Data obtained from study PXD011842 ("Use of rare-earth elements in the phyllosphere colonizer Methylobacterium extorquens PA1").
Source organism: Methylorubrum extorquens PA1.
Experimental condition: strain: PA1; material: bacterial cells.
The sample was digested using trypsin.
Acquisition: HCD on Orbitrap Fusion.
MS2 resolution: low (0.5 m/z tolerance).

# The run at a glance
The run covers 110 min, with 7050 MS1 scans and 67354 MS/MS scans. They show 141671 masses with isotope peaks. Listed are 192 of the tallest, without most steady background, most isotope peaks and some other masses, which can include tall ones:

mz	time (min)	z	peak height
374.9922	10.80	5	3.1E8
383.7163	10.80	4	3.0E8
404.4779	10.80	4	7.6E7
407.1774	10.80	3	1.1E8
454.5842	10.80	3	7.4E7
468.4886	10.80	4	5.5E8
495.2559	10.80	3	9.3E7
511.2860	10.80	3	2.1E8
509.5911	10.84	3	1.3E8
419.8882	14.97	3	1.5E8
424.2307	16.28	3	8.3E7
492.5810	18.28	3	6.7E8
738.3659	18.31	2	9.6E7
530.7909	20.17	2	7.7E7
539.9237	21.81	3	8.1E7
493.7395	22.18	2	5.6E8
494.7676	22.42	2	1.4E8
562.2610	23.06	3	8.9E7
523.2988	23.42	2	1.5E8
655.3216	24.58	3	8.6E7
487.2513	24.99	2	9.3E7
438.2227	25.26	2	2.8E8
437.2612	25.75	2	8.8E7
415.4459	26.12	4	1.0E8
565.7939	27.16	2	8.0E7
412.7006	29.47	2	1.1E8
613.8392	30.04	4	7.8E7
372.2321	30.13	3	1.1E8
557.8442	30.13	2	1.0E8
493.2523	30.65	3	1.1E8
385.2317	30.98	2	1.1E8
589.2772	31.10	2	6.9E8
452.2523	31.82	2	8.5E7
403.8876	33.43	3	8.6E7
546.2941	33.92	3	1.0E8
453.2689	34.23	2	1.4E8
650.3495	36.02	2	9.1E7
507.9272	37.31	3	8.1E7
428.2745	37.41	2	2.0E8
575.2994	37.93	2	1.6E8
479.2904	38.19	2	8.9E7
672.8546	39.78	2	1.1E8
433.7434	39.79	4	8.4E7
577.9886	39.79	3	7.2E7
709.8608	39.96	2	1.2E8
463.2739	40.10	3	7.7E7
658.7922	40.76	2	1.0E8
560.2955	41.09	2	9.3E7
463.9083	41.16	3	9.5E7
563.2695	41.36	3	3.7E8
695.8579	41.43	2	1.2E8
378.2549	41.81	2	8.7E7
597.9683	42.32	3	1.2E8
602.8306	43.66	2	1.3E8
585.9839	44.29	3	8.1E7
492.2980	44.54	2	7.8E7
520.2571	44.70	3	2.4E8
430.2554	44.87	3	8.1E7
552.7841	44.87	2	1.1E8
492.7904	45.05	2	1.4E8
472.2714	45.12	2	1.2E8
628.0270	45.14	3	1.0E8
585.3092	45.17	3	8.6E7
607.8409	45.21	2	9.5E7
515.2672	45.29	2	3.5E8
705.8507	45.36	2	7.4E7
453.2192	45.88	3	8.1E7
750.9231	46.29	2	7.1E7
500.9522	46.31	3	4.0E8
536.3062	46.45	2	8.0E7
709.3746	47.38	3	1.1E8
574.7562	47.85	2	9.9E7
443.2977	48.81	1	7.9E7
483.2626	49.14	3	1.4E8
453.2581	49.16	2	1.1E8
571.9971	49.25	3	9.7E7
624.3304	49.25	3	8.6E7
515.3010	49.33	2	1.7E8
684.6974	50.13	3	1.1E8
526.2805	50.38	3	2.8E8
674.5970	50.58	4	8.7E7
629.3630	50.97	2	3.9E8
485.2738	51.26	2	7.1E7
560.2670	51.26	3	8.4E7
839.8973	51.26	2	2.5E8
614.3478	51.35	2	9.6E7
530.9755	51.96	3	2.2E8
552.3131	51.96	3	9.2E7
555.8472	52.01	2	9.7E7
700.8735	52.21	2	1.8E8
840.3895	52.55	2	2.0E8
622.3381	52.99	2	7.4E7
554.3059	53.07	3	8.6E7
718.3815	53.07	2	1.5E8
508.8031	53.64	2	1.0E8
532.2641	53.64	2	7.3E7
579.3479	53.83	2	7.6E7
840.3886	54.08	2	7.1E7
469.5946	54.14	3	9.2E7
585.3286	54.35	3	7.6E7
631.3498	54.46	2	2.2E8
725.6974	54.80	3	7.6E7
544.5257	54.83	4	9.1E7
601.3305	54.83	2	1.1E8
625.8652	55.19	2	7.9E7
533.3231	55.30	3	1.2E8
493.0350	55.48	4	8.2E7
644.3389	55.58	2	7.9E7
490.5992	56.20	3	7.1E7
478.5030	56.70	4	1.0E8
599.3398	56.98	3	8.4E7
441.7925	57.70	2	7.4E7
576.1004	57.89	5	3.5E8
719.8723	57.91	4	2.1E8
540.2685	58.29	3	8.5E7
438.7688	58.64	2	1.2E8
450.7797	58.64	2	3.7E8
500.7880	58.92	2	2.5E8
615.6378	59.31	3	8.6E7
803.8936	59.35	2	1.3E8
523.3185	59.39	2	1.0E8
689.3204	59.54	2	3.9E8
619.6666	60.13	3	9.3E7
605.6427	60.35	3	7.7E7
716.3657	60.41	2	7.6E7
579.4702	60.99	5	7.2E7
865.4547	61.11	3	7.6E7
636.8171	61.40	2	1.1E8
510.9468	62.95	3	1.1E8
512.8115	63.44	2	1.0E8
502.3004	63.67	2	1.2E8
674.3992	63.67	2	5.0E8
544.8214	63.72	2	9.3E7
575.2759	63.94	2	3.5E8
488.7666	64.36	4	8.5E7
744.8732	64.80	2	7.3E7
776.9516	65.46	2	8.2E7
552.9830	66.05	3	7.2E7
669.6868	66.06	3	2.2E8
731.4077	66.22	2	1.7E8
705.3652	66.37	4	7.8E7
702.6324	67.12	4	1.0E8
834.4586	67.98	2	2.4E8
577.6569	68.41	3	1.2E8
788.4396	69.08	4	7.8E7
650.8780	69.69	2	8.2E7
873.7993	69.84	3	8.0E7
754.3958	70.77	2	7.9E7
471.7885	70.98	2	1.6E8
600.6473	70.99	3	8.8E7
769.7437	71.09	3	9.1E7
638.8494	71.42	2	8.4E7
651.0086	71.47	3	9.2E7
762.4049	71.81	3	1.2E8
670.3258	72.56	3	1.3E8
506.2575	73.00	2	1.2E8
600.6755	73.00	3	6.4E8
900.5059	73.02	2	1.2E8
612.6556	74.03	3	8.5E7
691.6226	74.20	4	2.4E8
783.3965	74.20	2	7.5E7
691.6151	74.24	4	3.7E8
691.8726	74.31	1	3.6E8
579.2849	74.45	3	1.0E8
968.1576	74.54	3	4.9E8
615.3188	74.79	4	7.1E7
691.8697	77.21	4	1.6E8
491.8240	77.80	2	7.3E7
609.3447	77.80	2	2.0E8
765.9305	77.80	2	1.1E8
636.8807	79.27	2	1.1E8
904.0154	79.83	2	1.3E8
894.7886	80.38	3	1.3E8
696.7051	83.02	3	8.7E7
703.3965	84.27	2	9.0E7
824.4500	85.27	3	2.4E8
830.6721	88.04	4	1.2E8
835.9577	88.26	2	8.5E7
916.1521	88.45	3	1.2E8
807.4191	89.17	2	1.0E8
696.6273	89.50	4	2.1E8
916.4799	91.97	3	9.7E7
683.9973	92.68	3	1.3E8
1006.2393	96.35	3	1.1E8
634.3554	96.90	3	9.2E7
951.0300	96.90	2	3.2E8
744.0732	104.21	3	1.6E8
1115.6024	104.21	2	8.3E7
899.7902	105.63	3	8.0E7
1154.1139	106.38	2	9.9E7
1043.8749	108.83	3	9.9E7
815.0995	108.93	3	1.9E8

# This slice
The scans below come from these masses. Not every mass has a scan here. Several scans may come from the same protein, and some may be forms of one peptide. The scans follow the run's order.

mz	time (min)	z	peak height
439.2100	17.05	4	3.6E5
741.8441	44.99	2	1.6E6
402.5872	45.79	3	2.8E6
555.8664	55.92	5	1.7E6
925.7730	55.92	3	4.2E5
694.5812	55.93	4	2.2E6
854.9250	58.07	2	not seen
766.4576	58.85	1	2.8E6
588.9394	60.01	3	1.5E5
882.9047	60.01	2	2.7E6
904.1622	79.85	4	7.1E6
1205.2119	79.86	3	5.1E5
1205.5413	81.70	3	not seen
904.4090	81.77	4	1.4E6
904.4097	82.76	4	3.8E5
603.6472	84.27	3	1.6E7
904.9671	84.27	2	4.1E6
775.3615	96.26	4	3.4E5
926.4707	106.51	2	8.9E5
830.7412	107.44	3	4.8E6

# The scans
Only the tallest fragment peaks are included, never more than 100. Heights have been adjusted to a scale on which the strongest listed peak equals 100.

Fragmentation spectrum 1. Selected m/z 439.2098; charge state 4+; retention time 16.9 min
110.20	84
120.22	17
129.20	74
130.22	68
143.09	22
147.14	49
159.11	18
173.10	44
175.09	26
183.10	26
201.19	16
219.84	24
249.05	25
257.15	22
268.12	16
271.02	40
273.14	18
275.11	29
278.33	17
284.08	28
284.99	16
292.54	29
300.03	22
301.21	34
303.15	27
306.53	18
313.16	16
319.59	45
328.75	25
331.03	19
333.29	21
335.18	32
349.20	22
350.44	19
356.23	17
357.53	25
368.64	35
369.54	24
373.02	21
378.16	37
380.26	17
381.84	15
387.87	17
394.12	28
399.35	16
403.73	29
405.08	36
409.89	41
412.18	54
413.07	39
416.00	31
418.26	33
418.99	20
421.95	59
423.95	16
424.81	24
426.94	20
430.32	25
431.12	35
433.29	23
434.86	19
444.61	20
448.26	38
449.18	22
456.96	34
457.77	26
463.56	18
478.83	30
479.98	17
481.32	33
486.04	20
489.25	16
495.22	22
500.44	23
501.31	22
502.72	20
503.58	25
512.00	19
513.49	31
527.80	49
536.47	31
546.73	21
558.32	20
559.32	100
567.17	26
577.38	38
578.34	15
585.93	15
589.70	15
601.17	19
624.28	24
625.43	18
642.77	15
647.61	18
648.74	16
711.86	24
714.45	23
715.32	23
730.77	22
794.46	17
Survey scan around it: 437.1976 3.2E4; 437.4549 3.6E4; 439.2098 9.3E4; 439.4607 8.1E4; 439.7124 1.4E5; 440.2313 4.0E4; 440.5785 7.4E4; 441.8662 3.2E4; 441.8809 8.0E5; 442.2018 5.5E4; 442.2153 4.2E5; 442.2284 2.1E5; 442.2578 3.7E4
Peptide call: no confident match

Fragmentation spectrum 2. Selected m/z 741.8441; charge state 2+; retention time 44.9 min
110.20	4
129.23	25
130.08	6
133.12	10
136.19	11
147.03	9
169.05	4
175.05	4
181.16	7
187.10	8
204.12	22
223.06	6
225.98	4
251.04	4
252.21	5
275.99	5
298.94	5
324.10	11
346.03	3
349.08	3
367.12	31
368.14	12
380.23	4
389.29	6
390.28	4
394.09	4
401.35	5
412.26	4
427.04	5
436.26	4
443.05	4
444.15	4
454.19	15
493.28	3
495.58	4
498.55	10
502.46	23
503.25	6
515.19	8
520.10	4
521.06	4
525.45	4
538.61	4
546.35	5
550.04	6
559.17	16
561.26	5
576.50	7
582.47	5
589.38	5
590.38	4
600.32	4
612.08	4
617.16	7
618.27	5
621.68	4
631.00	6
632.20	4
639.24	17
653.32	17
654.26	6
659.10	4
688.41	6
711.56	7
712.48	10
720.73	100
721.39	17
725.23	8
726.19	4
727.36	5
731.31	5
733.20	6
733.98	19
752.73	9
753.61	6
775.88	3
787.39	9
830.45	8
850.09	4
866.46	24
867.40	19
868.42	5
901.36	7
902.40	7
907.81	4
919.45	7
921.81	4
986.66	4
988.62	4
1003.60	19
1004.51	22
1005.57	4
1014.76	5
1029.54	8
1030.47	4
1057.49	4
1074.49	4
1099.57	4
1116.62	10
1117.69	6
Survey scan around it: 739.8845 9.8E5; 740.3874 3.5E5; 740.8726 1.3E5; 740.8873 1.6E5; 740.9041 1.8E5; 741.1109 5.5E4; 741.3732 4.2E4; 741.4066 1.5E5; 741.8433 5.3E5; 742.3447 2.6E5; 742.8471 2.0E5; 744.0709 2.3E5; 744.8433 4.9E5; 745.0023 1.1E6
Peptide call: [Carbamyl]-YC[Carbamidomethyl]IHNVAQSYGK 75% / another sequence or form 25%
Fragment annotation: b2 or y3 = 367.12 | y8 = 866.46 | y9^2 = 502.46 | y2 = 204.12 | y9 = 1003.60 | y6 = 653.32 | y4 = 454.19 | Y immonium = 136.19 | y10 = 1116.62 | y1 = 147.03 | b8 = 1029.54 | y2-17 = 187.10 | b6 = 830.45 | b4 = 617.16 | b7 = 901.36 | y10 M+1 = 1117.69 | y6 M+1 = 654.26 | b5 = 731.31 | b8 M+1 = 1030.47 | y4-18 = 436.26 | b2-18 = 349.08

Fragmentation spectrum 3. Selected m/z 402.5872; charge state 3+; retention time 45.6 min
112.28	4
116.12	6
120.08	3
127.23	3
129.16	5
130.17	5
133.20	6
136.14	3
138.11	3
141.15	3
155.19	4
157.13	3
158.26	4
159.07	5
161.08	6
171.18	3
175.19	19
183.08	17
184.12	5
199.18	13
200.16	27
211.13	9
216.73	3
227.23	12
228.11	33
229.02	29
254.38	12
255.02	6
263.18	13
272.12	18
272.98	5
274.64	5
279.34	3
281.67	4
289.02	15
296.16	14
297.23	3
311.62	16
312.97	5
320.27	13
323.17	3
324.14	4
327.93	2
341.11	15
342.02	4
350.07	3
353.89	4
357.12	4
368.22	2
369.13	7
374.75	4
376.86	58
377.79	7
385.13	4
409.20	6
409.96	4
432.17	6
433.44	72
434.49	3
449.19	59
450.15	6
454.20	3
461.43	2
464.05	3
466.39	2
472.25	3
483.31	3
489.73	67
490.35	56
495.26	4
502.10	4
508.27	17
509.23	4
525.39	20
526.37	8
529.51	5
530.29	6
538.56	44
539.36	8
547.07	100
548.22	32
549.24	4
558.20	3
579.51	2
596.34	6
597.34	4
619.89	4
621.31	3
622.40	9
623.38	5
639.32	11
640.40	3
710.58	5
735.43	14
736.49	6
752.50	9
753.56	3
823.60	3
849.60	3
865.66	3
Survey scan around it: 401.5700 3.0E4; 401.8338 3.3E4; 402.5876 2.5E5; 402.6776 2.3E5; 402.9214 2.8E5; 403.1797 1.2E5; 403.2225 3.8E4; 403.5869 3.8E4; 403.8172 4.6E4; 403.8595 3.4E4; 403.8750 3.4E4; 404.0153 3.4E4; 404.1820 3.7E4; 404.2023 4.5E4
Peptide call: LRLAAPPVAARA 30% / another sequence or form 70%
Fragment annotation: y11^2 = 547.07 | y8^2 = 376.86 | y2-18 or b4^2 = 228.11 | b5 = 525.39 | b5-17 = 508.27 | b6^2 = 311.62 | y7^2 = 341.11 | y8-17 = 735.43 | b5^2 = 263.18 | b6 = 622.40 | y8 = 752.50 | b5 M+1 = 526.37 | y8-17 M+1 = 736.49 | b6 M+1 = 623.38 | b5-17 M+1 = 509.23 | y9 = 823.60 | y8 M+1 = 753.56

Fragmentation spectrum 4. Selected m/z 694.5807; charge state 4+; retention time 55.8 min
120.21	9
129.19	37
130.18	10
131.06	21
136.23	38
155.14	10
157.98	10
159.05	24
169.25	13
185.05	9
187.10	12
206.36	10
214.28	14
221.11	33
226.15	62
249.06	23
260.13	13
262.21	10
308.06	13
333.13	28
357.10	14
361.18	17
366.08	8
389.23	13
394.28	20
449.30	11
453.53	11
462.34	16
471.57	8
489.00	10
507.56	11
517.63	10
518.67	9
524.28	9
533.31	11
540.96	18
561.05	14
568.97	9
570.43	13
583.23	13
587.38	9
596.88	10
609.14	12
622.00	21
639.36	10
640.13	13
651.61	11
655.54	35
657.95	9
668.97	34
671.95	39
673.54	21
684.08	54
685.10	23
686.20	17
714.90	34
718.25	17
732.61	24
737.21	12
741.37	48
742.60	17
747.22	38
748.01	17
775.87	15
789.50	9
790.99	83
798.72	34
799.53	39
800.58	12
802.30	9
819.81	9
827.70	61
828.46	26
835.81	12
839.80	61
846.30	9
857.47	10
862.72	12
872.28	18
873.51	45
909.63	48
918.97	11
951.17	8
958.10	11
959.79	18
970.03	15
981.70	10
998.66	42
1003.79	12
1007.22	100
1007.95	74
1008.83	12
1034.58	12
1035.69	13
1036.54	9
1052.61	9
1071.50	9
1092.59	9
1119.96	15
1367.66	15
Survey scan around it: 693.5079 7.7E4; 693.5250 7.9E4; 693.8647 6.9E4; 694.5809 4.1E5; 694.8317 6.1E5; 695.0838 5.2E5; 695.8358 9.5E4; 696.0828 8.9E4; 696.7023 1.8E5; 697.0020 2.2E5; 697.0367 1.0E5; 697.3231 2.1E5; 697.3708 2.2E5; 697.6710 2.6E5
Peptide call: SATFMPKPVYGDN[Deamidated]GSGMHVHQSIWK 80% / SATFMPKPVYGDNGSGMHVHQ[Deamidated]SIWK 5%
The peaks do not settle the modification site.
Fragment annotation, taking the likeliest candidate: y18^2 = 1007.22 | y22^3 = 839.80 | y15^2 = 827.70 | y12^2 = 684.08 | y13^2 = 741.37 | y23^3 = 873.51 | y18^3 = 671.95 | Y immonium = 136.23 | y1-18 = 129.19 | y11^2 = 655.54 | y14^2 = 798.72 | y2 = 333.13 | a2 = 131.06 | b3 = 260.13 | b4-18 = 389.23 | y8 = 1034.58 | y4 = 533.31 | F immonium = 120.21

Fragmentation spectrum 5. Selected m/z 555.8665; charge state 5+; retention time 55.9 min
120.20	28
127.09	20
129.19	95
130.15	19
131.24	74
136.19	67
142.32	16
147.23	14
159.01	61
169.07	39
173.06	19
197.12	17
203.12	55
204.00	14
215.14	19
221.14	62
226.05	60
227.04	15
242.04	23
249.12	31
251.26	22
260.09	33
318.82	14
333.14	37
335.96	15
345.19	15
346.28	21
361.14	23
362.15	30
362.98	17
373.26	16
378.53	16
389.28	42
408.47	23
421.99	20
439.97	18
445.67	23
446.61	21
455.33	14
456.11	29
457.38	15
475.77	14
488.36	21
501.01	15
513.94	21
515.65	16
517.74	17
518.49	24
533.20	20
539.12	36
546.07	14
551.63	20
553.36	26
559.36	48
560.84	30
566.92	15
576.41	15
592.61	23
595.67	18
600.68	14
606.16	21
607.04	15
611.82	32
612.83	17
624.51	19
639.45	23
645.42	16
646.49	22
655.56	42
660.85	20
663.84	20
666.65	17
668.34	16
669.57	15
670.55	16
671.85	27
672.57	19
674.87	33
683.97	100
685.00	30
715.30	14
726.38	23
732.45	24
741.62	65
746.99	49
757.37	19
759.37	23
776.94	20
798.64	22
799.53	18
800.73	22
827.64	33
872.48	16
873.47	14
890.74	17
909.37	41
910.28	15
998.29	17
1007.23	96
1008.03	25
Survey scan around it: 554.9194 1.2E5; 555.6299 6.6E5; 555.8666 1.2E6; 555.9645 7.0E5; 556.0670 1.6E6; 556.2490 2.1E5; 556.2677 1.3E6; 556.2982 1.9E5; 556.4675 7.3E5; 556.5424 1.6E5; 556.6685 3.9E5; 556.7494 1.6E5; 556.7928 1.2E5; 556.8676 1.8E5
Peptide call: SATFMPKPVYGDN[Deamidated]GSGMHVHQSIWK 98%
Fragment annotation: y12^2 = 683.97 | y18^2 = 1007.23 | Y immonium = 136.19 | y13^2 = 741.62 | y20^3 = 746.99 | y11^2 = 655.56 | y16^2 = 909.37 | y2 = 333.14 | b3 = 260.09 | y15^2 = 827.64 | y10^2 = 611.82 | F immonium = 120.20 | b3-18 = 242.04 | y4 = 533.20 | y1 = 147.23

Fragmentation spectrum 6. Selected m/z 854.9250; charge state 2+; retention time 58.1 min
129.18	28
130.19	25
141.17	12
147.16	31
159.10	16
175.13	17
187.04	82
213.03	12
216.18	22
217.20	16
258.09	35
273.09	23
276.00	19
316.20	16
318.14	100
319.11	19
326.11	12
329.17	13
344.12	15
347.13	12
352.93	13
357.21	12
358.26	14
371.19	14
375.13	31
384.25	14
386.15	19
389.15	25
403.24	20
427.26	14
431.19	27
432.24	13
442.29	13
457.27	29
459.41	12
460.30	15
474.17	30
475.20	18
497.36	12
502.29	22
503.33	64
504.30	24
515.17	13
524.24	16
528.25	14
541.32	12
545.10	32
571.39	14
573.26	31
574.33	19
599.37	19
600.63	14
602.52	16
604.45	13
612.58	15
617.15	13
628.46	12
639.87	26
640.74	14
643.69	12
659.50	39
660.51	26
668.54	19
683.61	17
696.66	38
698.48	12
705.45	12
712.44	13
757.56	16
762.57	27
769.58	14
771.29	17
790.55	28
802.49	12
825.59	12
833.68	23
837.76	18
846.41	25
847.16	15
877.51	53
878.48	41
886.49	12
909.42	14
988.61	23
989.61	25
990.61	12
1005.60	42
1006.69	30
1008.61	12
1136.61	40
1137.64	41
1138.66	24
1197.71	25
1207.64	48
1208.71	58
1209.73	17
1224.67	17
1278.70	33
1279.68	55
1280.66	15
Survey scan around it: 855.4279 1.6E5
Peptide call: GEMLAAMQSMGVKVEK 99%
Fragment annotation: b3 = 318.14 | b2 = 187.04 | y4 = 503.33 | y8 = 877.51 | y11 = 1207.64 | y9 = 1005.60 | y10 = 1136.61 | y6 = 659.50 | y13^2 = 696.66 | y12 = 1278.70 | y1 = 147.16 | b6 = 573.26 | y3 = 375.13 | y9 M+1 = 1006.69 | a5 = 474.17 | y7 = 790.55 | b4 = 431.19 | y12^2 = 639.87 | y4 M+1 = 504.30 | b5 = 502.29 | a4 = 403.24 | y5 = 602.52 | a2 = 159.10 | y3-17 = 358.26 | y11^2 = 604.45 | y3-18 = 357.21

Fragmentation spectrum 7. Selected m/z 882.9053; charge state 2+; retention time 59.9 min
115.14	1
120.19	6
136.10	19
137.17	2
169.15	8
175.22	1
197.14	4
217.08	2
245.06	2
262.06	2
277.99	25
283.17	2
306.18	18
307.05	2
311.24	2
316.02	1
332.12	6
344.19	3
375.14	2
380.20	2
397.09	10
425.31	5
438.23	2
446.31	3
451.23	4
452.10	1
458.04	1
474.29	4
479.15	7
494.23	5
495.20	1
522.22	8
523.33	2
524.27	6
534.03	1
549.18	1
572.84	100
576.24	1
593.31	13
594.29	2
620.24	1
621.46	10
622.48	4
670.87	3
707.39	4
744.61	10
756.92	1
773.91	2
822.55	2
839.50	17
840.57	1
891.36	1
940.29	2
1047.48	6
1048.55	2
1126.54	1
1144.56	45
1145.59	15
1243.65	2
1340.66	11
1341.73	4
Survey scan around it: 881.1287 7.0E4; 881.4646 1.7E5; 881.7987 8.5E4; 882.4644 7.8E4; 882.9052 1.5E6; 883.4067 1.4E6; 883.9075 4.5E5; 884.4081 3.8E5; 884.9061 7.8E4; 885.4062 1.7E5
Peptide call: GGYFPVPPQDSAQDMR 99%
Fragment annotation: y10^2 = 572.84 | y10 = 1144.56 | b3 = 277.99 | Y immonium = 136.10 | y2 = 306.18 | b11 = 1145.59 | a6 = 593.31 | y12 = 1340.66 | y13^2 = 744.61 | b6 = 621.46 | a4 = 397.09 | b5 = 522.22 | y9 = 1047.48 | y9^2 = 524.27 | F immonium = 120.19 | b4 = 425.31 | a5 = 494.23 | y12 M+1 = 1341.73 | y6 = 707.39 | y12^2 = 670.87 | y11 = 1243.65 | y7 = 822.55 | y9 M+1 = 1048.55 | b5 M+1 = 523.33 | y10-18 = 1126.54

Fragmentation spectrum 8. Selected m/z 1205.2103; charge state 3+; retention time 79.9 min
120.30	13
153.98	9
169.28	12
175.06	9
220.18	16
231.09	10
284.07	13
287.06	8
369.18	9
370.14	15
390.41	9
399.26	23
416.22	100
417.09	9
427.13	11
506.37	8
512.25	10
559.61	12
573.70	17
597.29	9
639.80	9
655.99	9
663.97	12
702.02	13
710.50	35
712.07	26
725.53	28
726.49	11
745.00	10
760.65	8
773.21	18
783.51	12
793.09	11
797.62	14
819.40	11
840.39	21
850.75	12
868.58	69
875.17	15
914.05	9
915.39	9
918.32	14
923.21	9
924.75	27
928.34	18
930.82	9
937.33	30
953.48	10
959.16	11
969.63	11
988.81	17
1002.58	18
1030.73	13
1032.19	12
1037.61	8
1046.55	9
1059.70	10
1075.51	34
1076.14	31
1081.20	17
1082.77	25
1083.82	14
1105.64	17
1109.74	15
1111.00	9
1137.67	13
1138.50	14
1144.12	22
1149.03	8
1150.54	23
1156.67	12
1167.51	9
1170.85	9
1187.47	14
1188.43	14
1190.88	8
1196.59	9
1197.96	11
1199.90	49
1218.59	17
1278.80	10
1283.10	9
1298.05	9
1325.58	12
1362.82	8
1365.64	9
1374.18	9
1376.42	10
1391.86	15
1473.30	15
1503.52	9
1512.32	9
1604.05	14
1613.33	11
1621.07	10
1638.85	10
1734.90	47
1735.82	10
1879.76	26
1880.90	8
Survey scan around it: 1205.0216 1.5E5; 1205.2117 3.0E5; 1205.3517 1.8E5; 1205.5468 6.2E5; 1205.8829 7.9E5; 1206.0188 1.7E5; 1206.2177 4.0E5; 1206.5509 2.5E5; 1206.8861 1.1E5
Peptide call: FGADPYHTGFQLDSTELPTNGFTDYEGGNLGHR 90%
Fragment annotation: y16 = 1734.90 | y7 = 710.50 | y29^3 or b10-18 = 1075.51 | b13^2 = 725.53 | y17^2 = 924.75 | y13^2 = 712.07 | y9 = 1002.58 | y11 = 1218.59 | b16-18^2 = 875.17 | b19-18^2 or y19-18^2 = 1030.73 | b15^2 or y15^2 = 819.40 | y16 M+1 = 1735.82 | y3 = 369.18 | y1 = 175.06 | y12 = 1365.64

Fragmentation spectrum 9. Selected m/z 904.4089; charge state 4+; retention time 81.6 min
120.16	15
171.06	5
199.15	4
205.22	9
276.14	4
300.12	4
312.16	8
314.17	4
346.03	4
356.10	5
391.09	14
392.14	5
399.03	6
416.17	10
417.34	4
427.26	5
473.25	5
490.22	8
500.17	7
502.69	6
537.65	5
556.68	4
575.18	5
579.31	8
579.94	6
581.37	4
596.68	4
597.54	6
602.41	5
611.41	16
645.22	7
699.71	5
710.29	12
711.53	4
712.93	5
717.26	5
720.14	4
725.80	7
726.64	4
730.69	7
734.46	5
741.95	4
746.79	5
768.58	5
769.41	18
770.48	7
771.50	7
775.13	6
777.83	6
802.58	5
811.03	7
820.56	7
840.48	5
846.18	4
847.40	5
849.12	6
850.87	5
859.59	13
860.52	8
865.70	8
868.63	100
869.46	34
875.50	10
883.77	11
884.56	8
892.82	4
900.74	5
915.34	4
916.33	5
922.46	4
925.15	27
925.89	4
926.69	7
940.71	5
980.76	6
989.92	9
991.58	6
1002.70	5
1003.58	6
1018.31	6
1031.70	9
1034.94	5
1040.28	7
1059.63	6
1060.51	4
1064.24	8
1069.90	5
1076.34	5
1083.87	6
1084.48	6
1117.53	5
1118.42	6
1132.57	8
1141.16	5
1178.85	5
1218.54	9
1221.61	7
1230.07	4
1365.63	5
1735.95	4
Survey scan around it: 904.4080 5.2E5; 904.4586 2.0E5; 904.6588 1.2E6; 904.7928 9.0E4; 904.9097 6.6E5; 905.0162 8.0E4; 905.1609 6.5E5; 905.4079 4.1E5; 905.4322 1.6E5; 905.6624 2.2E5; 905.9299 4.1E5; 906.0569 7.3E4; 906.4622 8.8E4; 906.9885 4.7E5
Against scan 8, this peptide measures about 1.00 Da heavier. Recurring here: that scan's y7, y11, y12 and y17^2.
Peptide call: FGADPYHTGFQLDSTELPTN[Deamidated]GFTDYEGGNLGHR 95%
Fragment annotation: y16^2 = 868.63 | y17^2 = 925.15 | b11^2 = 611.41 | F immonium = 120.16 | b4 = 391.09 | y16-18^2 = 859.59 | y7 = 710.29 | b16^2 = 883.77 | y18^2 = 989.92 | y11 = 1218.54 | b2 = 205.22 | y5-17 or y16^3 = 579.31 | y2 = 312.16 | b11 = 1221.61 | y12 = 1365.63 | b4 M+1 = 392.14 | y21^2 = 1141.16 | y10 = 1117.53 | b3 = 276.14 | y16 = 1735.95

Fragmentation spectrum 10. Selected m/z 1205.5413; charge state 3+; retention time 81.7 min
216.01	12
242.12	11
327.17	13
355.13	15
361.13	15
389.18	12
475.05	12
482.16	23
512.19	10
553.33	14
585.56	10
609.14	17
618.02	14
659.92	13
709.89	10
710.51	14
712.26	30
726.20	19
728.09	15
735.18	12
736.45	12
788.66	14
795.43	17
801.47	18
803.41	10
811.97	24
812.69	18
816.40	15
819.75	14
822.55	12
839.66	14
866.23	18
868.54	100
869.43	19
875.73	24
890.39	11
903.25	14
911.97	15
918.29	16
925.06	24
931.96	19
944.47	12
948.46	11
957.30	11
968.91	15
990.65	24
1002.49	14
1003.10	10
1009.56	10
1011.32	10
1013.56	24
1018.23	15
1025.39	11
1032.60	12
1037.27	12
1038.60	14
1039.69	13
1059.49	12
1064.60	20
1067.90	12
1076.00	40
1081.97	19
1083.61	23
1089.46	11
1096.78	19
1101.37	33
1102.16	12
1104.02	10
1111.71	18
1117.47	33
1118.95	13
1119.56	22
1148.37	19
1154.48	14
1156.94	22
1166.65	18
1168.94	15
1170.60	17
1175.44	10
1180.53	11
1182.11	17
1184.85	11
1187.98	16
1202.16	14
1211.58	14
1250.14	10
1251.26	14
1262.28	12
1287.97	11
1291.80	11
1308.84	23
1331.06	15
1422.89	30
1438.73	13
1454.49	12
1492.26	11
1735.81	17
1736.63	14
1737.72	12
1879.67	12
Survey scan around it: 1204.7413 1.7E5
Same neutral mass as scan 9, at another charge and at about the same time. Recurring here: that scan's y7, y10, y16, y16^2 and y17^2.
Peptide call: FGADPYHTGFQLDSTELPTN[Deamidated]GFTDYEGGNLGHR 85% / another sequence or form 15%
Fragment annotation: y16^2 = 868.54 | y10 = 1117.47 | y17^2 = 925.06 | y4 = 482.16 | y20^2 = 1083.61 | y16 = 1735.81 | y16 M+1 = 1736.63 | y9 = 1002.49 | y7 = 710.51 | y6^2 = 327.17 | b17 = 1879.67

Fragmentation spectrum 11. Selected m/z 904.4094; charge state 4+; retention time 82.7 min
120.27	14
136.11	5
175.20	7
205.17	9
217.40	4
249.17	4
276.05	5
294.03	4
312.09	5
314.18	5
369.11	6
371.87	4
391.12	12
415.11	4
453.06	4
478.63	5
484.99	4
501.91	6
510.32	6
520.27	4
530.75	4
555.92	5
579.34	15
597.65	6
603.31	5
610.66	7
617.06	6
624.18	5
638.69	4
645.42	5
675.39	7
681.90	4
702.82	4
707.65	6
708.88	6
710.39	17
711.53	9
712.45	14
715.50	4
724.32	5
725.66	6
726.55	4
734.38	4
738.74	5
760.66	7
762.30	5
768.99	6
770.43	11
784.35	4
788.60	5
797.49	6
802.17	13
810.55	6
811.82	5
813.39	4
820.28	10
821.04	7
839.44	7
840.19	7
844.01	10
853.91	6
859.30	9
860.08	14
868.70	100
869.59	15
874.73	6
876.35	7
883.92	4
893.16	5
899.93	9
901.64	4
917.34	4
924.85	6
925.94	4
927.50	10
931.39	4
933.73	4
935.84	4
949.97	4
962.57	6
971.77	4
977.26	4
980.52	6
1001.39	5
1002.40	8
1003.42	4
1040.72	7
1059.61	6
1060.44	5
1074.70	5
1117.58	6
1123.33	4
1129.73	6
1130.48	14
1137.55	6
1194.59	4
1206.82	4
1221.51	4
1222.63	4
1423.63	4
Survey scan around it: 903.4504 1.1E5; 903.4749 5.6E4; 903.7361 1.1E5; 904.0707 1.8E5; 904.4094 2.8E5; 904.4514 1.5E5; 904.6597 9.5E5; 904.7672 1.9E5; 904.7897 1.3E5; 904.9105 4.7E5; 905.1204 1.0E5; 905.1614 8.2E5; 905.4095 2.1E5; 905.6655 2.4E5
Same precursor as scan 9. The peaks in common include that scan's b3, b4, b11, b16^2, y2, y7, y10 and y16^2.
Peptide call: FGADPYHTGFQLDSTELPTN[Deamidated]GFTDYEGGNLGHR 85% / another sequence or form 15%
Fragment annotation: y16^2 = 868.70 | y7 = 710.39 | y5-17 or y16^3 = 579.34 | F immonium = 120.27 | b4 = 391.12 | b7-18 = 770.43 | y15^2 = 820.28 | y16-18^2 = 859.30 | precursor-18^4 = 899.93 | b2 = 205.17 | y7 M+1 = 711.53 | y9 = 1002.40 | y1 = 175.20 | y8 = 839.44 | y3 = 369.11 | y10 = 1117.58 | y2 = 312.09 | b3 = 276.05 | Y immonium = 136.11 | b11 = 1221.51 | b16^2 = 883.92 | b11 M+1 = 1222.63 | y9 M+1 = 1003.42

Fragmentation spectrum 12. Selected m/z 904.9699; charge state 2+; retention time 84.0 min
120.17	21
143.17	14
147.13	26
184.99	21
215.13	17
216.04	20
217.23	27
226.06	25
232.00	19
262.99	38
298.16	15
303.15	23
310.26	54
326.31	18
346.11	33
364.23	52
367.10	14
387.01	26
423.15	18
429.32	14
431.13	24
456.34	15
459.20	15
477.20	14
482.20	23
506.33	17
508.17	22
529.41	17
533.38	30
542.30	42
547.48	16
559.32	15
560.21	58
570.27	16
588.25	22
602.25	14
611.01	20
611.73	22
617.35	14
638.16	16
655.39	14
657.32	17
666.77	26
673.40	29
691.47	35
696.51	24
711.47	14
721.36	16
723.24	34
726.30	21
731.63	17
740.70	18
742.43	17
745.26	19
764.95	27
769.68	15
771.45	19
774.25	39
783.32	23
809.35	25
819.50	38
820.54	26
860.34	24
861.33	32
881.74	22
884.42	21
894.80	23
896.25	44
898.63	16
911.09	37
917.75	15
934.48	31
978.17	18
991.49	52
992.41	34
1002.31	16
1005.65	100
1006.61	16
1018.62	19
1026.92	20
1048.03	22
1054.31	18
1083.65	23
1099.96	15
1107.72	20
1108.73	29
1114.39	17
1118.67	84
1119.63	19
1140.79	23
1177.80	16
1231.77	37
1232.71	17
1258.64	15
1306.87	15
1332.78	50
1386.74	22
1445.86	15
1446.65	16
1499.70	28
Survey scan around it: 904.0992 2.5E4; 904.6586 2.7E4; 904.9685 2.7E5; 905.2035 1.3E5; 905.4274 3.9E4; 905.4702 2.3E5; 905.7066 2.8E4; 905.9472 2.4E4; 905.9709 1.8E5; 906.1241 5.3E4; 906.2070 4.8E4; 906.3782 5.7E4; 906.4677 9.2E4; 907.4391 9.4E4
Peptide call: FDTLTLLADHMQIYK 99%
Fragment annotation: y8 = 1005.65 | y9 = 1118.67 | y9^2 or b5-18 = 560.21 | y2 = 310.26 | b3 = 364.23 | y11 = 1332.78 | precursor-18^2 = 896.25 | y13^2 = 774.25 | y6 = 819.50 | y10 = 1231.77 | b6 = 691.47 | y7 = 934.48 | y4-18 = 533.38 | b6-18 = 673.40 | y6 M+1 = 820.54 | y1 = 147.13 | b12 = 1386.74 | y9 M+1 = 1119.63 | y10 M+1 = 1232.71 | y8 M+1 = 1006.61 | y12 = 1445.86 | b4-18 = 459.20 | b11 = 1258.64 | b4 = 477.20

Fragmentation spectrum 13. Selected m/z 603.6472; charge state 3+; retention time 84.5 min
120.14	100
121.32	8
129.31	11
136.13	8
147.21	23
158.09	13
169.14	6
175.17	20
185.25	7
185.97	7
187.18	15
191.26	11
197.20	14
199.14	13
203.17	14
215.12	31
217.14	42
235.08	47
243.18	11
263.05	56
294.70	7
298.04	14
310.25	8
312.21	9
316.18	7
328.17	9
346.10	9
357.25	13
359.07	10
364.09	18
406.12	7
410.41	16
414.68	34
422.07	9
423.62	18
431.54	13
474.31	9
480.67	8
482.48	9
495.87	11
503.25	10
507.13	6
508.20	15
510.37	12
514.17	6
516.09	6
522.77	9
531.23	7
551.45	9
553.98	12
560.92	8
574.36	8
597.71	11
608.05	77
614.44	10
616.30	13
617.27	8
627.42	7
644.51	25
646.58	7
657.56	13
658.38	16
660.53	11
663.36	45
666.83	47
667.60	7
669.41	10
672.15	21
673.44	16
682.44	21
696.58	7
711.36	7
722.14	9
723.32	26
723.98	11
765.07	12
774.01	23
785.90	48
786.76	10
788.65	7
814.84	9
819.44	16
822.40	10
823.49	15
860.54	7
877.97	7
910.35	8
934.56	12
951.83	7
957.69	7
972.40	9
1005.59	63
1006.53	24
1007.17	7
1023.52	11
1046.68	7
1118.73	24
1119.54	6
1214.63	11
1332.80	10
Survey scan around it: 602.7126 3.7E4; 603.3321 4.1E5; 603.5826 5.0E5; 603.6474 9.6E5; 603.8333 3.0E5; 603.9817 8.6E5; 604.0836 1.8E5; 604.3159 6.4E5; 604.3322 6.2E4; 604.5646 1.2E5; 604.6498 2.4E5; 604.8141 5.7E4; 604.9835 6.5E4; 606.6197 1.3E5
The same neutral mass as scan 12, in a different charge state and at about the same time. Shared peaks include that scan's y1, y2, y6, y7, y8, y9, y11 and y13^2.
Peptide call: FDTLTLLADHMQIYK 99%
Fragment annotation: F immonium = 120.14 | y8 = 1005.59 | b2 = 263.05 | y11^2 = 666.83 | a2 = 235.08 | y8 M+1 = 1006.53 | y9 = 1118.73 | y1 = 147.21 | y13^2 = 774.01 | y5 = 682.44 | b3 = 364.09 | b6-18 = 673.44 | y6^2 = 410.41 | y6 = 819.44 | y10^2 = 616.30 | y7 = 934.56 | b9^2 = 495.87 | y8^2 = 503.25 | y11 = 1332.80 | y4 = 551.45 | y2 = 310.25 | Y immonium = 136.13 | y9 M+1 = 1119.54

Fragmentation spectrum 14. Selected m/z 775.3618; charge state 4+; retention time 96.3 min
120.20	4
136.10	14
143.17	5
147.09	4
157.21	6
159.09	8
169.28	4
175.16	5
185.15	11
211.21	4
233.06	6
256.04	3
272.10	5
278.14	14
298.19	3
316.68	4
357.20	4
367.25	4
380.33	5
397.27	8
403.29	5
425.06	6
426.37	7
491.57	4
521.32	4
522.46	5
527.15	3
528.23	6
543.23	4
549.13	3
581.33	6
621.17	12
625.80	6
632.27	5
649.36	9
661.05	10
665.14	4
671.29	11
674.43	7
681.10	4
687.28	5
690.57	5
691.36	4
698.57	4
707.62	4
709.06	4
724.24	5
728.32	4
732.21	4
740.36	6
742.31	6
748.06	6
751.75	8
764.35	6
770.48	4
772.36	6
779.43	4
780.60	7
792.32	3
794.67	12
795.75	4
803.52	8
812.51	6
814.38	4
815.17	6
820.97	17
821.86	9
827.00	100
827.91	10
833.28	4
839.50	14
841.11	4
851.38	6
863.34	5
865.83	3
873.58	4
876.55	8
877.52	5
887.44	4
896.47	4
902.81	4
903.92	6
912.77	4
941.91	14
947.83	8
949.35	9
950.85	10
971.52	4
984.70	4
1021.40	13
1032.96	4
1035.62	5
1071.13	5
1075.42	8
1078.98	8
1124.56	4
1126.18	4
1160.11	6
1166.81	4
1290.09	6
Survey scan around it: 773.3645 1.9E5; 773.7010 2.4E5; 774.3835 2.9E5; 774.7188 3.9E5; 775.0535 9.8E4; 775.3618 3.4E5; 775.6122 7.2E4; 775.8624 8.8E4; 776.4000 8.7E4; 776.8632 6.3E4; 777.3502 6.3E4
Compared with scan 7, this peptide measures about 1333.62 Da heavier. Recurring here: scan 7's b3, b4 and b6.
Peptide call: GGYFPVPPQDSAQDMRGEMLAAMQSMGVK 99%
Fragment annotation: y23^3 = 827.00 | Y immonium = 136.10 | y17^2 = 941.91 | b3 = 278.14 | y19^2 = 1021.40 | y22^3 = 794.67 | b6 = 621.17 | y6 = 649.36 | a4 = 397.27 | b4 = 425.06 | y8 = 851.38 | y10 = 1035.62 | F immonium = 120.20 | b21^2 = 1124.56 | y1 = 147.09 | y5 = 521.32

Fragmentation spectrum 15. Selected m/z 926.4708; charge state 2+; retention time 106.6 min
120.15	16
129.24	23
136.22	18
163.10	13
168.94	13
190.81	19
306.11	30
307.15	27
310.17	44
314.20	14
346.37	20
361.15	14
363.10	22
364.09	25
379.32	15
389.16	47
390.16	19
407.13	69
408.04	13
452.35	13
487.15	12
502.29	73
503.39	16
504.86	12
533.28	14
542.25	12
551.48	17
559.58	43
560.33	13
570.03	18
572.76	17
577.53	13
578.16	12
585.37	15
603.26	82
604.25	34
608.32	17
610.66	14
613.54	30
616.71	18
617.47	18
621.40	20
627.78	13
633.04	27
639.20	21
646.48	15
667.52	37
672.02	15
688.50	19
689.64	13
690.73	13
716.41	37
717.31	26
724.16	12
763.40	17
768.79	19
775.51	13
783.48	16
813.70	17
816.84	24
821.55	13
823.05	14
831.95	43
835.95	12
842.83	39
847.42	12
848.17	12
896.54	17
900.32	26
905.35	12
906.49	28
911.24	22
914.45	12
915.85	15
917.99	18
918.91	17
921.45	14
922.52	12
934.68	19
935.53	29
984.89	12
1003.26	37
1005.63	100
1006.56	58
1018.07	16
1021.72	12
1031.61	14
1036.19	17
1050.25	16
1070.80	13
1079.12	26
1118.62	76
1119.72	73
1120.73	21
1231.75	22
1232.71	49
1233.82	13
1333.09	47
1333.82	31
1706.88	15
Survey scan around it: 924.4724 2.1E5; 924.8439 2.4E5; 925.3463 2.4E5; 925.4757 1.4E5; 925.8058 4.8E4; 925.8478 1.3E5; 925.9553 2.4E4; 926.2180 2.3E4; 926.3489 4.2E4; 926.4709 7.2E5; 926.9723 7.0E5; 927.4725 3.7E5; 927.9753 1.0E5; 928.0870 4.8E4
Compared with scan 12, the neutral mass is about 43.00 Da heavier. Shared peaks include scan 12's y2, y8, y9 and y10. Moved by the same mass: scan 12's b3 to 407.13.
Peptide call: [Carbamyl]-FDTLTLLADHMQIYK 85% / another sequence or form 15%
Fragment annotation: y8 = 1005.63 | b5-18 = 603.26 | y9 = 1118.62 | b4-18 = 502.29 | b3 = 407.13 | y8 M+1 = 1006.56 | b3-18 = 389.16 | y2 = 310.17 | b6-18 = 716.41 | b5-18 M+1 = 604.25 | b2 = 306.11 | y10 = 1231.75 | b5 = 621.40 | Y immonium = 136.22 | y4 = 551.48 | F immonium = 120.15 | y4-18 = 533.28 | a1 = 163.10 | b3 M+1 = 408.04 | b7 = 847.42

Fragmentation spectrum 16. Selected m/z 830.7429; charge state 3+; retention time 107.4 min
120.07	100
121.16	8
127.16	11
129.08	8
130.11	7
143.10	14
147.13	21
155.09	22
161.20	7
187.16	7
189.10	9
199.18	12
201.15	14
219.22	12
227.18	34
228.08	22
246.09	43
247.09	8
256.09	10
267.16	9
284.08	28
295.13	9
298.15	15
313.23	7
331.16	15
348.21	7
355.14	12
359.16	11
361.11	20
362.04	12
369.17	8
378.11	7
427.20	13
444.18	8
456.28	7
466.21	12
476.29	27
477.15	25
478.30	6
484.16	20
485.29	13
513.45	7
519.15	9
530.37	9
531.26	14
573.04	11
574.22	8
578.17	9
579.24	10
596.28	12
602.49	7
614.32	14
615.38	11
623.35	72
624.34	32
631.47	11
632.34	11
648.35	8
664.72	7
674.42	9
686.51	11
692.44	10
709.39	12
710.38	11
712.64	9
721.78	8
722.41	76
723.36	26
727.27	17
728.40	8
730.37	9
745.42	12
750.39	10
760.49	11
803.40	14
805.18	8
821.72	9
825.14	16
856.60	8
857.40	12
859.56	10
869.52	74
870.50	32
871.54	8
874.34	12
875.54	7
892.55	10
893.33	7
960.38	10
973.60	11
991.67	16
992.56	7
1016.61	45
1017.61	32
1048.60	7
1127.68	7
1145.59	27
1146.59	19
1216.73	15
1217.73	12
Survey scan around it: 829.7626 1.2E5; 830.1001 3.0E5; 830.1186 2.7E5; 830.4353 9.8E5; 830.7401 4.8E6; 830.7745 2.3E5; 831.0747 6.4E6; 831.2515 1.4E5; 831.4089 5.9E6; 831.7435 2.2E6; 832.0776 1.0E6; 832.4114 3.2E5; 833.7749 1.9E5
Peptide call: STGIGDTIFVGPEAEFFVFDDVK 99%
Fragment annotation: F immonium = 120.07 | y6 = 722.41 | y7 = 869.52 | y5 = 623.35 | y8 = 1016.61 | b3 or y2 = 246.09 | y8 M+1 = 1017.61 | y5 M+1 = 624.34 | y7 M+1 = 870.50 | y9 or b12 = 1145.59 | y4 = 476.29 | y6 M+1 = 723.36 | y1 = 147.13 | y3 = 361.11 | b10 = 991.67 | y10 = 1216.73 | b6 = 531.26 | b7-18 = 614.32 | y10 M+1 = 1217.73 | b8 = 745.42 | b7 = 632.34 | b4 = 359.16 | y13^2 = 750.39 | b9 = 892.55 | b2 = 189.10 | b11 = 1048.60 | a2 = 161.20 | b10 M+1 = 992.56

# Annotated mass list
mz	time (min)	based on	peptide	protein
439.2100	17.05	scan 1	unknown	-
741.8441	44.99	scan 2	[Carbamyl]-YC[Carbamidomethyl]IHNVAQSYGK (uncertain)	glnA, if the peptide is right
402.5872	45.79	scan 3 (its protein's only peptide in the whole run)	LRLAAPPVAARA (only a guess)	Peptidase U35 (A0A1S1NYB3), if the peptide is right (rests on one peptide)
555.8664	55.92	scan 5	SATFMPKPVYGDN[Deamidated]GSGMHVHQSIWK	glnA
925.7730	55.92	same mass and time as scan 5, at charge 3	SATFMPKPVYGDN[Deamidated]GSGMHVHQSIWK	glnA
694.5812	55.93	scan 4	SATFMPKPVYGDN[Deamidated]GSGMHVHQSIWK (site uncertain)	glnA
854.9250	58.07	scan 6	GEMLAAMQSMGVKVEK	glnA
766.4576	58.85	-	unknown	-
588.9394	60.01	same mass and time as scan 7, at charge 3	GGYFPVPPQDSAQDMR	glnA
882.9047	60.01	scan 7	GGYFPVPPQDSAQDMR	glnA
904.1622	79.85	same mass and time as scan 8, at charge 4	FGADPYHTGFQLDSTELPTNGFTDYEGGNLGHR	glnA
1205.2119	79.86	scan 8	FGADPYHTGFQLDSTELPTNGFTDYEGGNLGHR	glnA
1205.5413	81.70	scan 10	FGADPYHTGFQLDSTELPTN[Deamidated]GFTDYEGGNLGHR	glnA
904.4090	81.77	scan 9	FGADPYHTGFQLDSTELPTN[Deamidated]GFTDYEGGNLGHR	glnA
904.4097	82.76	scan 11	FGADPYHTGFQLDSTELPTN[Deamidated]GFTDYEGGNLGHR	glnA
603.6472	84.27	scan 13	FDTLTLLADHMQIYK	glnA
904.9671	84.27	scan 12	FDTLTLLADHMQIYK	glnA
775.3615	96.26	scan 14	GGYFPVPPQDSAQDMRGEMLAAMQSMGVK	glnA
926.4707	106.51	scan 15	[Carbamyl]-FDTLTLLADHMQIYK	glnA
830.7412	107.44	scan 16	STGIGDTIFVGPEAEFFVFDDVK	glnA

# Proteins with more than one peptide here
- Scans 4, 5, 6, 7, 8, 9, 10, 11, 12, 13, 14, 15 and 16: 7 peptides of Glutamine synthetase (glnA, A0A1S1P5A7, Methylorubrum extorquens). These scans cover residues 119-174, 179-210, 226-240 and 253-277 of its 469 residues. Scan 2 may belong here too.